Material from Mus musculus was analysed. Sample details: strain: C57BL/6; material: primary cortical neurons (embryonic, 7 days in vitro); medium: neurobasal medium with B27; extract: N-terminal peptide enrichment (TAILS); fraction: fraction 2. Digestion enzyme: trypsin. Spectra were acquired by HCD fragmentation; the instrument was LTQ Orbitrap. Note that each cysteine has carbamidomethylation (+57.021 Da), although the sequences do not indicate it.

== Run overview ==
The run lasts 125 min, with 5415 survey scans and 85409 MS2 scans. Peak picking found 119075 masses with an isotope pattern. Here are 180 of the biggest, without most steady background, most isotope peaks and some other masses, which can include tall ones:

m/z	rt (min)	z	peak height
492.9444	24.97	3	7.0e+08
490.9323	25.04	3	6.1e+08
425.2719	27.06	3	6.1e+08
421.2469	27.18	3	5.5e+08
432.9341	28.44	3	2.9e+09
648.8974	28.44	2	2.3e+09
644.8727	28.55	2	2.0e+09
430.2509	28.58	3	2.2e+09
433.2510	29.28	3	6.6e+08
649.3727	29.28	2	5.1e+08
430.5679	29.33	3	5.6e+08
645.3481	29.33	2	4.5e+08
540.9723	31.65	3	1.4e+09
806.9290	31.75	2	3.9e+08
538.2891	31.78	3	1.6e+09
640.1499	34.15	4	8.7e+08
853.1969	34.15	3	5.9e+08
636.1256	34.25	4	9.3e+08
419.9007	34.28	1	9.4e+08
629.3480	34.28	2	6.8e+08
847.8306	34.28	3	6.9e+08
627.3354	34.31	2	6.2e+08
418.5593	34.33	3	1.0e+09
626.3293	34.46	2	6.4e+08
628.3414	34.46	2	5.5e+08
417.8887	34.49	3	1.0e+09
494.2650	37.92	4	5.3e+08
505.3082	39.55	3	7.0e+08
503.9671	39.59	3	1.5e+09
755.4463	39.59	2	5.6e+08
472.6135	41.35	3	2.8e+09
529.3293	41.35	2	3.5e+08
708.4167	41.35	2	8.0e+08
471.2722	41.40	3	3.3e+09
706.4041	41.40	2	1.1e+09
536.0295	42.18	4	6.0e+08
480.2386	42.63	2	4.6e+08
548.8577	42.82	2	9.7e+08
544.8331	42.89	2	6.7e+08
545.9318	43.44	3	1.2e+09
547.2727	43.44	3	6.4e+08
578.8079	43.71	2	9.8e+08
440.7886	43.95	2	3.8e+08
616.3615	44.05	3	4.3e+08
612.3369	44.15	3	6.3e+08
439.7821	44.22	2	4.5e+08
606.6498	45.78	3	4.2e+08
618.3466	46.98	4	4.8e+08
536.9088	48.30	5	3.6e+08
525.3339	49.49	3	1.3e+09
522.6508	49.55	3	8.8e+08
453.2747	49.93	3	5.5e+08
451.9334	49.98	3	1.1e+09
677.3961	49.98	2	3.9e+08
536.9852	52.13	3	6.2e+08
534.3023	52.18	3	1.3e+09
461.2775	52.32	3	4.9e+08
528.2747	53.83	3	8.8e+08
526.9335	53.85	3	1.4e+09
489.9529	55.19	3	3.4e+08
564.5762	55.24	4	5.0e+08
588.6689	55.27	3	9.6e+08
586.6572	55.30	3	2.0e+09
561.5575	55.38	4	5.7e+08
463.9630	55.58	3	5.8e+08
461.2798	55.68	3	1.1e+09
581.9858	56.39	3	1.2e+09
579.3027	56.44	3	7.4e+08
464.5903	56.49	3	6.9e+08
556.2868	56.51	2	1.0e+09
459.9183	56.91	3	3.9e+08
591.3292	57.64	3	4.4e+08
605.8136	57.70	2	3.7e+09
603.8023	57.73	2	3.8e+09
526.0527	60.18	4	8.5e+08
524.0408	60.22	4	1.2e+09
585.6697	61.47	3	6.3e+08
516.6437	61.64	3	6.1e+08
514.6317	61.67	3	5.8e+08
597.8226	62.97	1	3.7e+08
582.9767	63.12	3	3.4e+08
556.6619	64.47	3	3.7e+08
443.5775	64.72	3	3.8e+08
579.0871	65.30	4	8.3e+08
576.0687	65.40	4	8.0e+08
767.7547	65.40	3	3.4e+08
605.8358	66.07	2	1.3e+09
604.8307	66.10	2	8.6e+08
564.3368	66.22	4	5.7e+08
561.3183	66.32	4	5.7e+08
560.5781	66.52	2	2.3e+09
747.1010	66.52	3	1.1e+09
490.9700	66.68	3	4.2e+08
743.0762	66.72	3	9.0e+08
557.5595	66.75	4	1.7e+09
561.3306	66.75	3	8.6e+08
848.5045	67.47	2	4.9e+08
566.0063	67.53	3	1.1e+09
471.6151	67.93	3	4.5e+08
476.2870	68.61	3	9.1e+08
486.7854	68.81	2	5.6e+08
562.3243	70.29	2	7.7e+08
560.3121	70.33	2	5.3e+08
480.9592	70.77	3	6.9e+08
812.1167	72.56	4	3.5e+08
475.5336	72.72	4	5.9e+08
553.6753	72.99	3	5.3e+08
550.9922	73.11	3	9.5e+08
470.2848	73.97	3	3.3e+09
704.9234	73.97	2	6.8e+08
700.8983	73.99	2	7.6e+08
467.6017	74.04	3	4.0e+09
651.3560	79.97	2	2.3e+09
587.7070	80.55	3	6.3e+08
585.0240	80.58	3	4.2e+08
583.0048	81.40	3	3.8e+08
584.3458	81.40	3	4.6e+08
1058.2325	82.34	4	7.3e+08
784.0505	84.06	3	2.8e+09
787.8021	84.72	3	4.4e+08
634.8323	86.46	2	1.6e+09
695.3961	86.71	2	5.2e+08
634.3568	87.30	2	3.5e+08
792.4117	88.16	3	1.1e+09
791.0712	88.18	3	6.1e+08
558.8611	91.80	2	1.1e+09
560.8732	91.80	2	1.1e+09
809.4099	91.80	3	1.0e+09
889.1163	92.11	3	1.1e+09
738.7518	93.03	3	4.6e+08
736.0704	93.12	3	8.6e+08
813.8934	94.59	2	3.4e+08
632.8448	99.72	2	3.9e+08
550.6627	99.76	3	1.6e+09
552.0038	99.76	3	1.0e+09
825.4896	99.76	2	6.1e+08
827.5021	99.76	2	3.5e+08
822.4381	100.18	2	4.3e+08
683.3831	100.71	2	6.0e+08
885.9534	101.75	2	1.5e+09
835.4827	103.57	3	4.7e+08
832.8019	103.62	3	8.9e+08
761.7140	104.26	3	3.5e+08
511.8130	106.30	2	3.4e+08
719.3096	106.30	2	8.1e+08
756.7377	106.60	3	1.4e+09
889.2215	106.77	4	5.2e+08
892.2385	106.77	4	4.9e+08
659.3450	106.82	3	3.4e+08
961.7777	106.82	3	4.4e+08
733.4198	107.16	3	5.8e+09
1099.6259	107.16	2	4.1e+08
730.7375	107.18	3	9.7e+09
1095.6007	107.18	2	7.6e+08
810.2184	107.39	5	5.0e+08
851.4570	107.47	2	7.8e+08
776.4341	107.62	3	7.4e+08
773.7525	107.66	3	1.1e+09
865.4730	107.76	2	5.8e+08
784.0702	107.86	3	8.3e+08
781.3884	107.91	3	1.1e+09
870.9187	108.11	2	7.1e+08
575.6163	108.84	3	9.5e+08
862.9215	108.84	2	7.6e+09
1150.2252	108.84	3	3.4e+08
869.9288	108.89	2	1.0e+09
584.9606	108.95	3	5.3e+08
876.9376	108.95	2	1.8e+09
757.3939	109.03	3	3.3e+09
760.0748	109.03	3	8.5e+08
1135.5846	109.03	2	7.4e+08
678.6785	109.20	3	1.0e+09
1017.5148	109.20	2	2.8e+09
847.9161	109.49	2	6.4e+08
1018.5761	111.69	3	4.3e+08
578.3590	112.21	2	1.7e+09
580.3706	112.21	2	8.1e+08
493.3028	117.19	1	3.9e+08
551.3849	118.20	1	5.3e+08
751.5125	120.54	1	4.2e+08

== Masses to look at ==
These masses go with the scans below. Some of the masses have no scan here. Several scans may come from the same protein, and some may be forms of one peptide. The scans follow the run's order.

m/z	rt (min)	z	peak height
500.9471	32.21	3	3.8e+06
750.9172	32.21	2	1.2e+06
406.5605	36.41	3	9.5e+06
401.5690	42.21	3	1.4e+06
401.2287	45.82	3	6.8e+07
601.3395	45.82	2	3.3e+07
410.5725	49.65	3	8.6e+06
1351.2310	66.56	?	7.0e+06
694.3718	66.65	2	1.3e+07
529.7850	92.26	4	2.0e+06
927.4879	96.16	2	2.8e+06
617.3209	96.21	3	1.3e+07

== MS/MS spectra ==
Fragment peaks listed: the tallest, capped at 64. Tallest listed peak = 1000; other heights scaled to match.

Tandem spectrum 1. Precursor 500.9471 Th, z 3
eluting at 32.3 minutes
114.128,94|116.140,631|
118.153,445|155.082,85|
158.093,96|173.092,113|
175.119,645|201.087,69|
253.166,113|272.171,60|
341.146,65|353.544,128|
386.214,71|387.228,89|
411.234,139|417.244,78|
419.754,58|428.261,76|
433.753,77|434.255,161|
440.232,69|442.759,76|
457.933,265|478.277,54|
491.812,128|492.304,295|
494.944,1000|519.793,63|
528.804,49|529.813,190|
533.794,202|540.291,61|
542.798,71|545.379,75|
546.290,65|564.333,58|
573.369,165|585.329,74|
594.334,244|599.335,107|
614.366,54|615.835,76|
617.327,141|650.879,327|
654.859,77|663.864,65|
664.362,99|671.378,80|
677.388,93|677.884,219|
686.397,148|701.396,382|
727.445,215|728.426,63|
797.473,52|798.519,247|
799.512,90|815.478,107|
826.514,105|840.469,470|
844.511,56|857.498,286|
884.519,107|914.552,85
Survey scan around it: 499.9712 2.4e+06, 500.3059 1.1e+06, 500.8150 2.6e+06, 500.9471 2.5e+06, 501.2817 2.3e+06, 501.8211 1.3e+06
What each peak is: y1-NH3 at 158.093; a2 at 173.092; y1 at 175.119; b2 at 201.087; y6^2+ at 387.228; y3 at 417.244; b7-H2O^2+ at 433.753; y10^3+ at 434.255; b7^2+ at 442.759; y11^3+ at 457.933; b8^2+ at 478.277; parent-H2O^3+ at 494.944; y8^2+ at 529.813; b9-H2O^2+ at 533.794; b9^2+ at 542.798; y4 at 546.290; y9-H2O^2+ at 585.329; y9^2+ at 594.334; b5 at 599.335; y5 at 617.327; y10^2+ at 650.879; b11-H2O^2+ at 654.859; b11^2+ at 663.864; b11^2+ isotope at 664.362; y11-H2O^2+ at 677.388; y11-NH3^2+ at 677.884; y11^2+ at 686.397; b7 at 884.519
Sequences that fit: {"EALEK(me2)EK(me2)AEIER": "fairly high, 85%", "other": "very low, 15%"}

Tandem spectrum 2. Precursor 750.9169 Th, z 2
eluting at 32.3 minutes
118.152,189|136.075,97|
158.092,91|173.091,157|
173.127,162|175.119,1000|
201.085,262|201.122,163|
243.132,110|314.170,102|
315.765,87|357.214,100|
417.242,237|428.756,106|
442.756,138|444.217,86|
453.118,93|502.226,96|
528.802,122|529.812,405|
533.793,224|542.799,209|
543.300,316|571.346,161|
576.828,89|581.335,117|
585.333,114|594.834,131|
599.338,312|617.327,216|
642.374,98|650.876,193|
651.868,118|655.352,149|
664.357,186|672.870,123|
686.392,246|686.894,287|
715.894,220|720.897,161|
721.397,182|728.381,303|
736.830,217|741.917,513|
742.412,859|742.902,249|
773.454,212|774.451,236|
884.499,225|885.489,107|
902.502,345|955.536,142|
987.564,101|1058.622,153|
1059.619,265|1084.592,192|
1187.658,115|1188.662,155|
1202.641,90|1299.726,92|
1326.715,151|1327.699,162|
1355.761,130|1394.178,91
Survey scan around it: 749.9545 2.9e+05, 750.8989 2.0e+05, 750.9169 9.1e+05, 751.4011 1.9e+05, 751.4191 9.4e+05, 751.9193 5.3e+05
Same neutral mass as scan 1, at another charge and at about the same time. The peaks in common include scan 1's b7^2+, b9^2+, y1, y3, y5, y8^2+, y10^2+ and y11^2+.
What each peak is: y1-NH3 at 158.092; a2 at 173.091; y1 at 175.119; b2 at 201.085; int LE at 243.132; b3 at 314.170; int EK(me2)A at 357.214; y3 at 417.242; b7^2+ at 442.756; y8^2+ at 529.812; b9-H2O^2+ at 533.793; b9^2+ at 542.799; a5 at 571.346; b5-H2O at 581.335; y9-H2O^2+ at 585.333; b5 at 599.338; y5 at 617.327; y10-NH3^2+ at 642.374; y10^2+ at 650.876; b11-NH3^2+ at 655.352; y11^2+ at 686.392; y11^2+ isotope at 686.894; b6 at 728.381; parent-H2O^2+ at 741.917; parent-NH3^2+ at 742.412; y6 at 773.454; b7 at 884.499; y7 at 902.502; b8 at 955.536; y8 at 1058.622; b9 at 1084.592; y9 at 1187.658; y9 isotope at 1188.662; b11 at 1326.715
Sequences that fit: {"EALEK(me2)EK(me2)AEIER": "fairly high, 90%"}

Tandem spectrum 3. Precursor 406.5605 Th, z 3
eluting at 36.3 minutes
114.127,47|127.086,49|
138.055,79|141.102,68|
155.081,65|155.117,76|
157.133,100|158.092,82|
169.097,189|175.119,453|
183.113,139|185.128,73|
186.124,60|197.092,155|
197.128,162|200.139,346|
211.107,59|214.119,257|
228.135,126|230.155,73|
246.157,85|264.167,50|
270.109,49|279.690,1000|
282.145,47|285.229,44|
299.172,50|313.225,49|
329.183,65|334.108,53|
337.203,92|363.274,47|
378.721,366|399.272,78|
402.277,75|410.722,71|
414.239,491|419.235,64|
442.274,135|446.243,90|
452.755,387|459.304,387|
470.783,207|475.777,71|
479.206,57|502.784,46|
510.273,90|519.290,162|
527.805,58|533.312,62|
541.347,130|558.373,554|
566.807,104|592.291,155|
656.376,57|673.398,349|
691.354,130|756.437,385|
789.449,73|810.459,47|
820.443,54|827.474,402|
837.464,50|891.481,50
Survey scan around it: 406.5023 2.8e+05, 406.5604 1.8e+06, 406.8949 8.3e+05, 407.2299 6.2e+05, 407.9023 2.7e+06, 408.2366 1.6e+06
What each peak is: int LA-CO at 157.133; y1-NH3 at 158.092; y1 at 175.119; int LA at 185.128; a2 at 186.124; b2-NH3 at 197.092; int NL-CO at 200.139; b2 at 214.119; int NL at 228.135; y4^2+ at 230.155; y2 at 246.157; y5^2+ at 279.690; int NLA at 299.172; int VGK(me2) at 313.225; int AM(ox)D at 334.108; y6^2+ at 337.203; y7-CH4SO^2+ at 378.721; y7^2+ at 410.722; y8-CH4SO^2+ at 414.239; y4-NH3 at 442.274; y8^2+ at 446.243; y4 at 459.304; y9-CH4SO^2+ at 470.783; y9^2+ at 502.784; y5-NH3 at 541.347; y5 at 558.373; y6-NH3 at 656.376; y6 at 673.398; y7-CH4SO at 756.437; y7 at 820.443; y8-CH4SO at 827.474; y8 at 891.481
Sequences that fit: {"VNLAM(ox)DVGK(me2)AR": "fairly high, 90%"}

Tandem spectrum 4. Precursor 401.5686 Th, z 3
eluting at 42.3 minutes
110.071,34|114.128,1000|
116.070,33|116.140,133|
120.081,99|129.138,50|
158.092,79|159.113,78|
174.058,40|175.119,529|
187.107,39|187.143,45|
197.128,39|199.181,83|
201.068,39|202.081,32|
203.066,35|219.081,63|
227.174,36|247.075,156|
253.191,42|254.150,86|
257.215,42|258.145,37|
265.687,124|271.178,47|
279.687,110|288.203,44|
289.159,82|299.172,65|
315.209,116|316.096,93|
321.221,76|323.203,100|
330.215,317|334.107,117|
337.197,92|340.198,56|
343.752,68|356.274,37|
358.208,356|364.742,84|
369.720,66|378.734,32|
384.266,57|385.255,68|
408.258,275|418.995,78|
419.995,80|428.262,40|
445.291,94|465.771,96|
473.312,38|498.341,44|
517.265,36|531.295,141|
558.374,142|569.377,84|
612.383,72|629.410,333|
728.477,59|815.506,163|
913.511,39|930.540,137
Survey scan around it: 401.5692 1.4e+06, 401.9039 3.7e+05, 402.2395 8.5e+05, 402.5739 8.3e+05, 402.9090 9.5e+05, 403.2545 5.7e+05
What each peak is: a1 at 114.128; y1-NH3 at 158.092; int SV-CO at 159.113; y1 at 175.119; int SV at 187.107; int DS at 203.066; int MD-CO at 219.081; int MD at 247.075; int SVA at 258.145; y5-NH3^2+ at 271.178; y5^2+ at 279.687; y3 at 289.159; y6^2+ at 315.209; int MDS-H2O at 316.096; int MDS at 334.107; y7^2+ at 364.742; y8^2+ at 408.258; y4-NH3 at 428.262; y4 at 445.291; y9^2+ at 465.771; y10^2+ at 531.295; y5 at 558.374; y6-NH3 at 612.383; y6 at 629.410; y7 at 728.477; y8 at 815.506; y9-NH3 at 913.511; y9 at 930.540
Sequences that fit: {"(me2)-LMDSVALK(me2)GGR": "fairly high, 90%"}

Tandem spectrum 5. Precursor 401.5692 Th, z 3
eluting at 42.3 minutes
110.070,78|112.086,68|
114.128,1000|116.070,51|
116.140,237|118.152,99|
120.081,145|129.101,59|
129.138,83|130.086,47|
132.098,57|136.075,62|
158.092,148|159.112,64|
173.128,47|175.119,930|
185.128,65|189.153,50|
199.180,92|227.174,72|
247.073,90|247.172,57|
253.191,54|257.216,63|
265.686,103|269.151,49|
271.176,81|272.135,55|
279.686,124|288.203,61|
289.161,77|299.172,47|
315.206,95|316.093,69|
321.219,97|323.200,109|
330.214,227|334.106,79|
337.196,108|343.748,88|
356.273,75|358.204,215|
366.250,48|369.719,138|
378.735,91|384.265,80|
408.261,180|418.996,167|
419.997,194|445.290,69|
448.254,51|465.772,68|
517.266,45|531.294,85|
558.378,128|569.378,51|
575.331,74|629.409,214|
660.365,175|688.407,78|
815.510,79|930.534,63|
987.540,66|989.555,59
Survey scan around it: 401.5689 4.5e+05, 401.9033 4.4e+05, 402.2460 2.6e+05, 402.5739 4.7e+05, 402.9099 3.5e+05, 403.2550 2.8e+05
Same precursor as scan 4 and at about the same time. Recurring here: that scan's y5^2+, y6, y6^2+, y8, y8^2+, y9, y9^2+ and y10^2+.
What each peak is: R-NH3 immonium at 112.086; a1 at 114.128; y1-NH3 at 158.092; y1 at 175.119; int AL at 185.128; int MD at 247.073; y5-NH3^2+ at 271.176; y3-NH3 at 272.135; y5^2+ at 279.686; y3 at 289.161; y6^2+ at 315.206; int MDS at 334.106; y8^2+ at 408.261; y4 at 445.290; y9^2+ at 465.772; y10^2+ at 531.294; y5 at 558.378; y6 at 629.409; y8 at 815.510; y9 at 930.534
Sequences that fit: {"(me2)-LMDSVALK(me2)GGR": "fairly high, 90%"}

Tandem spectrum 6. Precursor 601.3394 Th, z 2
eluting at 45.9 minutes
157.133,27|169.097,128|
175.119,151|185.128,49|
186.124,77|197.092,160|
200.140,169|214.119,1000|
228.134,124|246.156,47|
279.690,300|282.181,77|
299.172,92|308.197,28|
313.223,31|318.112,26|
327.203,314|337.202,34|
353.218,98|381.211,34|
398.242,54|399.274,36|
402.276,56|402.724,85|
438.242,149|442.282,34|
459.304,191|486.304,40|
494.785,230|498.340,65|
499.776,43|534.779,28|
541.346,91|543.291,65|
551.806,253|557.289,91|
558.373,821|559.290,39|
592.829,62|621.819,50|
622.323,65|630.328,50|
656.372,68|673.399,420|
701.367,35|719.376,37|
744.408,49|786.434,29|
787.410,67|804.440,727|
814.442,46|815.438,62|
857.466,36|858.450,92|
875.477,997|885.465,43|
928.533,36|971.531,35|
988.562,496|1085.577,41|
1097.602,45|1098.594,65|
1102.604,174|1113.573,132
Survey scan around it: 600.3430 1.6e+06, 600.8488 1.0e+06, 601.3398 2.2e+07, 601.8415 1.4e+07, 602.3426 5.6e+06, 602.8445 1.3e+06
Against scan 3, the neutral mass is about 16.00 Da lighter. The peaks in common include that scan's b2, y1, y2, y4, y5, y5^2+, y6 and y6^2+. Shifted by that mass, divided by the ion's charge: that scan's y7 to 804.440, y7^2+ to 402.724, y8 to 875.477, y8^2+ to 438.242, y9^2+ to 494.785.
What each peak is: int LA-CO at 157.133; y1 at 175.119; int LA at 185.128; a2 at 186.124; b2-NH3 at 197.092; int NL-CO at 200.140; b2 at 214.119; int NL at 228.134; y2 at 246.156; y5^2+ at 279.690; int NLA at 299.172; int VGK(me2) at 313.223; int AMD at 318.112; b3 at 327.203; y6^2+ at 337.202; b4-NH3 at 381.211; b4 at 398.242; y7^2+ at 402.724; y8^2+ at 438.242; y4-NH3 at 442.282; y4 at 459.304; y9^2+ at 494.785; y5-NH3 at 541.346; y10-NH3^2+ at 543.291; y10^2+ at 551.806; y5 at 558.373; parent-NH3^2+ at 592.829; y6-NH3 at 656.372; y6 at 673.399; y7-H2O at 786.434; y7-NH3 at 787.410; y7 at 804.440; y8-H2O at 857.466; y8-NH3 at 858.450; y8 at 875.477; y9-NH3 at 971.531; y9 at 988.562; y10-NH3 at 1085.577; y10 at 1102.604
Sequences that fit: {"VNLAMDVGK(me2)AR": "fairly high, 90%"}

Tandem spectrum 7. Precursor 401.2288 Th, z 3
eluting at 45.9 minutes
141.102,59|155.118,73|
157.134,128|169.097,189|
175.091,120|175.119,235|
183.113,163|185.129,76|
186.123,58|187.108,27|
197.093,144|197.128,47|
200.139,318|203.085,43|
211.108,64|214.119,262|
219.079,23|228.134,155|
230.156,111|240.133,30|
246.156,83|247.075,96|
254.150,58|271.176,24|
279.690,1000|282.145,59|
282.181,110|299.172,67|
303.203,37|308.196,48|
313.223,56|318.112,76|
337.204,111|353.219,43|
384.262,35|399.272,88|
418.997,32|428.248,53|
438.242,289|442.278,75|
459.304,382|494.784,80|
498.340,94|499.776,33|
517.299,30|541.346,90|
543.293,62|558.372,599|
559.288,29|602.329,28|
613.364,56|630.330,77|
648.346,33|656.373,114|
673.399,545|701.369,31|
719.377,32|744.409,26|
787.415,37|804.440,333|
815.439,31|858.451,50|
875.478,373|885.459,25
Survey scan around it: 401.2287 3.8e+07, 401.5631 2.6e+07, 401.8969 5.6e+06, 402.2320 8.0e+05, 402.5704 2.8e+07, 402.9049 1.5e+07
The same neutral mass as scan 6, in a different charge state and at about the same time. The peaks in common include that scan's y5, y5^2+, y6, y6^2+, y7, y8, y8^2+ and y9^2+.
What each peak is: int LA-CO at 157.134; int AM-CO at 175.091; y1 at 175.119; int LA at 185.129; a2 at 186.123; b2-NH3 at 197.093; int NL-CO at 200.139; int AM at 203.085; b2 at 214.119; int MD-CO at 219.079; int NL at 228.134; y4^2+ at 230.156; y2 at 246.156; int MD at 247.075; y5-NH3^2+ at 271.176; y5^2+ at 279.690; int NLA at 299.172; int VGK(me2) at 313.223; int AMD at 318.112; y6^2+ at 337.204; int VGK(me2)A at 384.262; int DVGK(me2) at 428.248; y8^2+ at 438.242; y4-NH3 at 442.278; y4 at 459.304; y9^2+ at 494.784; y5-NH3 at 541.346; y10-NH3^2+ at 543.293; y5 at 558.372; y6-NH3 at 656.373; y6 at 673.399; y7-NH3 at 787.415; y7 at 804.440; y8-NH3 at 858.451; y8 at 875.478
Sequences that fit: {"VNLAMDVGK(me2)AR": "fairly high, 90%"}

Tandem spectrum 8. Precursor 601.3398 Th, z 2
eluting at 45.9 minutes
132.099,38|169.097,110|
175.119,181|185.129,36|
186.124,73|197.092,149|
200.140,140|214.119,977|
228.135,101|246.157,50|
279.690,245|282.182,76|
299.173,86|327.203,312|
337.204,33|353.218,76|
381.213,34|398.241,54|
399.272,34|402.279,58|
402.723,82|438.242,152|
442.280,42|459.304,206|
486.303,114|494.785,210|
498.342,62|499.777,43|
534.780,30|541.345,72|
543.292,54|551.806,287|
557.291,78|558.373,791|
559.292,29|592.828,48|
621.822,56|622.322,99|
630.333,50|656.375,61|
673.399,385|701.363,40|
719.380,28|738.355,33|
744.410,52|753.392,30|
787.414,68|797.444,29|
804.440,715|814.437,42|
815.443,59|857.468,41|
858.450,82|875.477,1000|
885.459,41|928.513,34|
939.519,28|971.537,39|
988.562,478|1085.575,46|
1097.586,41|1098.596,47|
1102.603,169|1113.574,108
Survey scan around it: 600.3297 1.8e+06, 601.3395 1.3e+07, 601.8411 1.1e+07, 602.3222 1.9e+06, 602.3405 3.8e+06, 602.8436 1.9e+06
The same neutral mass as scan 7, in a different charge state and at about the same time. Recurring here: that scan's y5, y5^2+, y6, y6^2+, y7, y8, y8^2+ and y9^2+.
What each peak is: y1 at 175.119; int LA at 185.129; a2 at 186.124; b2-NH3 at 197.092; int NL-CO at 200.140; b2 at 214.119; int NL at 228.135; y2 at 246.157; y5^2+ at 279.690; int NLA at 299.173; b3 at 327.203; y6^2+ at 337.204; b4-NH3 at 381.213; b4 at 398.241; y3 at 402.279; y7^2+ at 402.723; y8^2+ at 438.242; y4-NH3 at 442.280; y4 at 459.304; y9^2+ at 494.785; y5-NH3 at 541.345; y10-NH3^2+ at 543.292; y10^2+ at 551.806; y5 at 558.373; parent-NH3^2+ at 592.828; y6-NH3 at 656.375; y6 at 673.399; y7-NH3 at 787.414; y7 at 804.440; y8-H2O at 857.468; y8-NH3 at 858.450; y8 at 875.477; y9-NH3 at 971.537; y9 at 988.562; y10-NH3 at 1085.575; y10 at 1102.603
Sequences that fit: {"VNLAMDVGK(me2)AR": "fairly high, 90%"}

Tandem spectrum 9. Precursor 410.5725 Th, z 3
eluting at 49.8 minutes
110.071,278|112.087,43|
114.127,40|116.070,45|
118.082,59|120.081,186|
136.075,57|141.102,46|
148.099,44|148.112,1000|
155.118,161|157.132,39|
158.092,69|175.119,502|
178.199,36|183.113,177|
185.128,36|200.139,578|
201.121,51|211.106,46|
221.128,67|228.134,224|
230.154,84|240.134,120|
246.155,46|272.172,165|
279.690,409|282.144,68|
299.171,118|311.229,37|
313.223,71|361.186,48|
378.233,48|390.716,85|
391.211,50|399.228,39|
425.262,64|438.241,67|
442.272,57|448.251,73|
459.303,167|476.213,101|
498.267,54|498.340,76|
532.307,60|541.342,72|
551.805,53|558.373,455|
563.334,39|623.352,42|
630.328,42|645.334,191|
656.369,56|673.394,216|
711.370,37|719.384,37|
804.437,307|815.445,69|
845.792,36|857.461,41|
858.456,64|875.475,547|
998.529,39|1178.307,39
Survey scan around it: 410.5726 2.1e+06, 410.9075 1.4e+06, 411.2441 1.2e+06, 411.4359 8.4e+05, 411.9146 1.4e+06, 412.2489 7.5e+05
Compared with scan 8, the neutral mass is about 28.03 Da heavier. Shared peaks include that scan's y4, y5, y5^2+, y6, y7, y8, y8^2+ and y10^2+.
What each peak is: R-NH3 immonium at 112.087; y1-NH3 at 158.092; y1 at 175.119; y4^2+ at 230.154; y2 at 246.155; y5^2+ at 279.690; int NLA at 299.171; int VGK(me2) at 313.223; y8^2+ at 438.241; y4-NH3 at 442.272; y4 at 459.303; y5-NH3 at 541.342; y10^2+ at 551.805; y5 at 558.373; y6-NH3 at 656.369; y6 at 673.394; y7 at 804.437; y8-H2O at 857.461; y8-NH3 at 858.456; y8 at 875.475
Sequences that fit: {"(me2)-VNLAMDVGK(me2)AR": "fairly high, 90%"}

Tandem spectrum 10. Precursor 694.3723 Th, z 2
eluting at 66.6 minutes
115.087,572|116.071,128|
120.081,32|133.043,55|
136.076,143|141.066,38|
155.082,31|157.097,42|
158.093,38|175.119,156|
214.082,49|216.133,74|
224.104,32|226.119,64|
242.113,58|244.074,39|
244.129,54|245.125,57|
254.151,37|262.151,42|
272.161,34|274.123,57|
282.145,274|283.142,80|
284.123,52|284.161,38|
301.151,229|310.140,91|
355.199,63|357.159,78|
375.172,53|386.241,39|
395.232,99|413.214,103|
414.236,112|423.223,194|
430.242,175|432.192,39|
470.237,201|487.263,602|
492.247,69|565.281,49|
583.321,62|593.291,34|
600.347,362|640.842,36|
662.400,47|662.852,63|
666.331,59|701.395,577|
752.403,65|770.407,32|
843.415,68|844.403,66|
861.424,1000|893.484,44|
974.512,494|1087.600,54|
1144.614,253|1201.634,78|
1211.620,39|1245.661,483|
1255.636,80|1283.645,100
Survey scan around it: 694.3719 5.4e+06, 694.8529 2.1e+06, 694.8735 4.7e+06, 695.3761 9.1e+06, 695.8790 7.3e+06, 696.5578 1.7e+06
What each peak is: a1 at 115.087; C(cam) immonium at 133.043; int GP at 155.082; y1-NH3 at 158.093; y1 at 175.119; a2 at 216.133; b2-H2O at 226.119; b2 at 244.129; y2-NH3 at 245.125; int TGI-H2O at 254.151; y2 at 262.151; int TGI at 272.161; int IC at 274.123; b3-H2O at 283.142; b3-NH3 at 284.123; b3 at 301.151; int ICT-H2O at 357.159; int ICT at 375.172; a4 at 386.241; y4-NH3 at 413.214; b4 at 414.236; y4 at 430.242; int CTIG at 432.192; y5-NH3 at 470.237; y5 at 487.263; y6-NH3 at 583.321; y6 at 600.347; y7 at 701.395; y8-H2O at 843.415; y8-NH3 at 844.403; y8 at 861.424; y9 at 974.512; y10 at 1087.600; y11 at 1144.614; y12 at 1245.661
Sequences that fit: {"(me2)-NTGIICTIGPASR": "fairly high, 90%"}

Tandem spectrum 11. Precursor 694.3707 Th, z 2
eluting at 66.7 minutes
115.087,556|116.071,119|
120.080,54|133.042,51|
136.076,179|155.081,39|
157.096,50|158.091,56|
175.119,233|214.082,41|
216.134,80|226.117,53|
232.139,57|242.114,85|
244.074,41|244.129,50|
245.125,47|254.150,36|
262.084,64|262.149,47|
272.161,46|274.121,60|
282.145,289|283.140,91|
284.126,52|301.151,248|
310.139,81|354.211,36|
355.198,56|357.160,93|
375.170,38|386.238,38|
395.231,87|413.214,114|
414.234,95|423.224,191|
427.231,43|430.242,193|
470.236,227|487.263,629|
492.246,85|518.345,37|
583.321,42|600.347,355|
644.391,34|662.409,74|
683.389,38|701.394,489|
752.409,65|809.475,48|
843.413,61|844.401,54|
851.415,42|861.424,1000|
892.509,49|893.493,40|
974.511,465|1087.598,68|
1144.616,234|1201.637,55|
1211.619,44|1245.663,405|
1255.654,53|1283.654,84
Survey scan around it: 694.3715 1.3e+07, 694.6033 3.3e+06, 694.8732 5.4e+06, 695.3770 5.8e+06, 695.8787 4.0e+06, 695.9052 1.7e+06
Same precursor as scan 10 and at about the same time. Recurring here: that scan's y5, y6, y7, y8, y9, y10, y11 and y12.
What each peak is: a1 at 115.087; C(cam) immonium at 133.042; int GP at 155.081; y1-NH3 at 158.091; y1 at 175.119; a2 at 216.134; b2-H2O at 226.117; int CT-H2O at 244.074; b2 at 244.129; y2-NH3 at 245.125; int TGI-H2O at 254.150; int CT at 262.084; y2 at 262.149; int TGI at 272.161; int IC at 274.121; b3-H2O at 283.140; b3-NH3 at 284.126; b3 at 301.151; int ICT-H2O at 357.160; int ICT at 375.170; a4 at 386.238; y4-NH3 at 413.214; b4 at 414.234; y4 at 430.242; y5-NH3 at 470.236; y5 at 487.263; y6-NH3 at 583.321; y6 at 600.347; y7-H2O at 683.389; y7 at 701.394; y8-H2O at 843.413; y8-NH3 at 844.401; y8 at 861.424; y9 at 974.511; y10 at 1087.598; y11 at 1144.616; y12 at 1245.663
Sequences that fit: {"(me2)-NTGIICTIGPASR": "fairly high, 90%"}

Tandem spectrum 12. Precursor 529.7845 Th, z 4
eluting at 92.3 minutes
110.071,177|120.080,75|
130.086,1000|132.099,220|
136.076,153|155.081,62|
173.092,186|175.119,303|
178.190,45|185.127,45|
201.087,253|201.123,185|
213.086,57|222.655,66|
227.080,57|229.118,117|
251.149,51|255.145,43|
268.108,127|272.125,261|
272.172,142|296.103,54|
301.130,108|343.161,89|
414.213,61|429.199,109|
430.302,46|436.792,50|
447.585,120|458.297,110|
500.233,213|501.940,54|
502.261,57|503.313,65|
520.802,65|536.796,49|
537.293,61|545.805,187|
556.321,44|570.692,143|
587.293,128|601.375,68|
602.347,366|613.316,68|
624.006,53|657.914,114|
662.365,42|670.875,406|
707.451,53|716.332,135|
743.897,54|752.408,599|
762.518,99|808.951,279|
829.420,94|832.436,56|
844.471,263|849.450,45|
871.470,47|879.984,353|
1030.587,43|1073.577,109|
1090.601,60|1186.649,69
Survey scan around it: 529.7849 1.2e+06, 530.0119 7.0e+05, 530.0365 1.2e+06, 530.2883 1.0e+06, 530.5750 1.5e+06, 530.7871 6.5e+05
What each peak is: H immonium at 110.071; F immonium at 120.080; a1 at 130.086; Y immonium at 136.076; int AE-CO at 173.092; y1 at 175.119; int AI at 185.127; int AE at 201.087; a2 at 201.123; y3^2+ at 222.655; b2 at 229.118; int HL at 251.149; int AEA at 272.125; int YH at 301.130; int AEAA at 343.161; int IYH at 414.213; b4 at 429.199; y10^3+ at 447.585; b5 at 500.233; y11^3+ at 501.940; y8-H2O^2+ at 536.796; y8-NH3^2+ at 537.293; y8^2+ at 545.805; y4-NH3 at 556.321; y9^2+ at 602.347; b6 at 613.316; y10-NH3^2+ at 662.365; y10^2+ at 670.875; y11-NH3^2+ at 743.897; y11^2+ at 752.408; y12^2+ at 808.951; y6-NH3 at 832.436; y13^2+ at 844.471; y6 at 849.450; y14-NH3^2+ at 871.470; y14^2+ at 879.984; y8-NH3 at 1073.577; y8 at 1090.601; y9-NH3 at 1186.649
Sequences that fit: {"(me2)-EAEAAIYHLQLFEELRR": "fairly high, 90%"}

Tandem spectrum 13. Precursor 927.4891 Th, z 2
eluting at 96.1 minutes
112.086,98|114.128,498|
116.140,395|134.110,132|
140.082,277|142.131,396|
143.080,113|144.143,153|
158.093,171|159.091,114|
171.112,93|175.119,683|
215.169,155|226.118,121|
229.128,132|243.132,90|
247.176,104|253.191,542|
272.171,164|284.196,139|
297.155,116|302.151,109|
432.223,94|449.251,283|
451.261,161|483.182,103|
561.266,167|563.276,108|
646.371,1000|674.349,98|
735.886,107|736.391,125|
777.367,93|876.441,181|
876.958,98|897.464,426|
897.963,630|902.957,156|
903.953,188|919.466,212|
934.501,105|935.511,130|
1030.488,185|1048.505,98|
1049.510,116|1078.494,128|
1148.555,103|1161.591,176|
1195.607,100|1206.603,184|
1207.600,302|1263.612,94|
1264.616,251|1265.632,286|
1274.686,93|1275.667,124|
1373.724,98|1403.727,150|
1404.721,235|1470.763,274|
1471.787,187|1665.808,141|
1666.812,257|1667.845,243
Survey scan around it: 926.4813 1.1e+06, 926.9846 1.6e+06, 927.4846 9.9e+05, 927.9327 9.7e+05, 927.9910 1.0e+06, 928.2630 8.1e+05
What each peak is: R-NH3 immonium at 112.086; y1-NH3 at 158.093; y1 at 175.119; y2-NH3 at 229.128; int GIM at 302.151; b3 at 451.261; b4-NH3 at 563.276; y6 at 646.371; y9 at 919.466; b7 at 935.511; y10-H2O at 1030.488; y10 at 1048.505; y10 isotope at 1049.510; y11 at 1161.591; b11 at 1265.632; y12 at 1274.686; y13 at 1403.727; y13 isotope at 1404.721; y15 at 1665.808; y15 isotope at 1666.812
Sequences that fit: {"(me2+4)-RFDEILEASDGIMVAR": "fairly high, 90%"}

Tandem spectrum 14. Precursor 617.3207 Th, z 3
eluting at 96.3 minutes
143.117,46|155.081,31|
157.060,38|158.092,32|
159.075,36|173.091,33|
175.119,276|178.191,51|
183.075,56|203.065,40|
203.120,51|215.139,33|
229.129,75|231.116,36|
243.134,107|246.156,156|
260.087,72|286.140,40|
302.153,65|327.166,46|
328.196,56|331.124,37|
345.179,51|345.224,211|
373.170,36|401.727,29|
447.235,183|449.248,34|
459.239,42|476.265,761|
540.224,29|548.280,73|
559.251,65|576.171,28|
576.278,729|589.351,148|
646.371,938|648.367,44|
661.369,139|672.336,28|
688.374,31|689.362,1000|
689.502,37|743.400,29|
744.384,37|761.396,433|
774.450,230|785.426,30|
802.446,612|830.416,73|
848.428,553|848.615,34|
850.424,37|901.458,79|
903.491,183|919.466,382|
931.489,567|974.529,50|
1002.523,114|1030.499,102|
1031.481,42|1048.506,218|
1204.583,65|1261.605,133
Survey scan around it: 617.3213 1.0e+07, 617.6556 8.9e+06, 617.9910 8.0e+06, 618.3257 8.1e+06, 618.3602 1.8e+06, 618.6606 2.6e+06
Compared with scan 13, this peptide measures about 4.02 Da lighter. The peaks in common include scan 13's y1, y6, y9 and y10. Moved by the same mass: scan 13's b3 to 447.235, b7 to 931.489, b11 to 1261.605.
What each peak is: y1-NH3 at 158.092; int AS at 159.075; y1 at 175.119; int SD at 203.065; int MV-CO at 203.120; int EI-CO at 215.139; y2-NH3 at 229.129; int MV at 231.116; int EI at 243.134; y2 at 246.156; int SDG at 260.087; int DGI at 286.140; int GIM at 302.153; y3-NH3 at 328.196; int ASDG at 331.124; y3 at 345.224; int SDGI at 373.170; b6^2+ at 401.727; b3 at 447.235; y4-NH3 at 459.239; y4 at 476.265; a4 at 548.280; b4-NH3 at 559.251; b4 at 576.278; y5 at 589.351; y6 at 646.371; a5 at 661.369; b5-NH3 at 672.336; b5 at 689.362; y7 at 761.396; a6 at 774.450; b6-NH3 at 785.426; b6 at 802.446; y8-H2O at 830.416; y8 at 848.428; y9-H2O at 901.458; a7 at 903.491; y9 at 919.466; b7 at 931.489; a8 at 974.529; b8 at 1002.523; y10-H2O at 1030.499; y10-NH3 at 1031.481; y10 at 1048.506; b10 at 1204.583; b11 at 1261.605
Sequences that fit: {"R(me2)FDEILEASDGIMVAR": "fairly high, 85%", "other": "very low, 15%"}

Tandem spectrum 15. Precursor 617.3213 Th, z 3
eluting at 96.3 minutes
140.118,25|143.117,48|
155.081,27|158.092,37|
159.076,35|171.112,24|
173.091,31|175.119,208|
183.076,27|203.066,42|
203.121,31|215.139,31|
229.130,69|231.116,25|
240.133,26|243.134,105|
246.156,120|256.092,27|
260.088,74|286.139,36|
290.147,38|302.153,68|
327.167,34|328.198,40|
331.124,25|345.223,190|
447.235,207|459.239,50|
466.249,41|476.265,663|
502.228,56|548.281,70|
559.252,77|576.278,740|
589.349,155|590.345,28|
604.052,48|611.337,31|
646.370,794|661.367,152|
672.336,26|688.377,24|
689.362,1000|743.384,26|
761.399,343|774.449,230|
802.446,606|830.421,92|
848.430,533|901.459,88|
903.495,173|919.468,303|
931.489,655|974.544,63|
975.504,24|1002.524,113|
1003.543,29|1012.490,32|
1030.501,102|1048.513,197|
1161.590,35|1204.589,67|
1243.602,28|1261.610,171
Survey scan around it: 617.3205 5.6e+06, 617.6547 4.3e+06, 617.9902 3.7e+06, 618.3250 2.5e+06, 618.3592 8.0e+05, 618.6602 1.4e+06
Same precursor as scan 14 and at about the same time. A modification may sit on another residue here, which would move the fragments between the two sites. The peaks in common include that scan's y3, y4, y5, y6, y7, y8, y9 and y10.
What each peak is: int GI-CO at 143.117; y1-NH3 at 158.092; int AS at 159.076; int GI at 171.112; y1 at 175.119; int SD at 203.066; int MV-CO at 203.121; int EI-CO at 215.139; y2-NH3 at 229.130; int MV at 231.116; int EI at 243.134; y2 at 246.156; int SDG at 260.088; int DGI at 286.139; int GIM at 302.153; y3-NH3 at 328.198; int ASDG at 331.124; y3 at 345.223; b3 at 447.235; y4-NH3 at 459.239; b7^2+ at 466.249; y4 at 476.265; a4 at 548.281; b4-NH3 at 559.252; b4 at 576.278; y5 at 589.349; y6 at 646.370; a5 at 661.367; b5-NH3 at 672.336; b5 at 689.362; y7-H2O at 743.384; y7 at 761.399; a6 at 774.449; b6 at 802.446; y8-H2O at 830.421; y8 at 848.430; y9-H2O at 901.459; a7 at 903.495; y9 at 919.468; b7 at 931.489; b8 at 1002.524; y10-H2O at 1030.501; y10 at 1048.513; y11 at 1161.590; b10 at 1204.589; b11-H2O at 1243.602; b11 at 1261.610
Sequences that fit: {"(me2)-RFDEILEASDGIMVAR": "fairly high, 90%"}

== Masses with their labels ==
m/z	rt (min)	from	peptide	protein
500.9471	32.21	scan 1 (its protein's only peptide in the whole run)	EALEK(me2)EK(me2)AEIER	Mfap1a (rests on one peptide)
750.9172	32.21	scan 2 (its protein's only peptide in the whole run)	EALEK(me2)EK(me2)AEIER	Mfap1a (rests on one peptide)
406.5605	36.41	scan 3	VNLAM(ox)DVGK(me2)AR	Pkm
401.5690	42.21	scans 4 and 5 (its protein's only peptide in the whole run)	(me2)-LMDSVALK(me2)GGR	Czib (rests on one peptide)
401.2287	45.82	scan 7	VNLAMDVGK(me2)AR	Pkm
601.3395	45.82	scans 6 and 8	VNLAMDVGK(me2)AR	Pkm
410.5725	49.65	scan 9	(me2)-VNLAMDVGK(me2)AR	Pkm
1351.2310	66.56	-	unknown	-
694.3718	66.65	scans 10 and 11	(me2)-NTGIICTIGPASR	Pkm
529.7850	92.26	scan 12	(me2)-EAEAAIYHLQLFEELRR	Pkm
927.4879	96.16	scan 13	(me2+4)-RFDEILEASDGIMVAR	Pkm
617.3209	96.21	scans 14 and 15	(me2)-RFDEILEASDGIMVAR	Pkm

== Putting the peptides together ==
- Scans 3, 6, 7, 8, 9, 10, 11, 12, 13, 14 and 15: 4 peptides of Pyruvate kinase PKM (Pkm, P52480). These scans cover residues 44-56, 279-294, 384-400 and 490-500 of its 531 residues.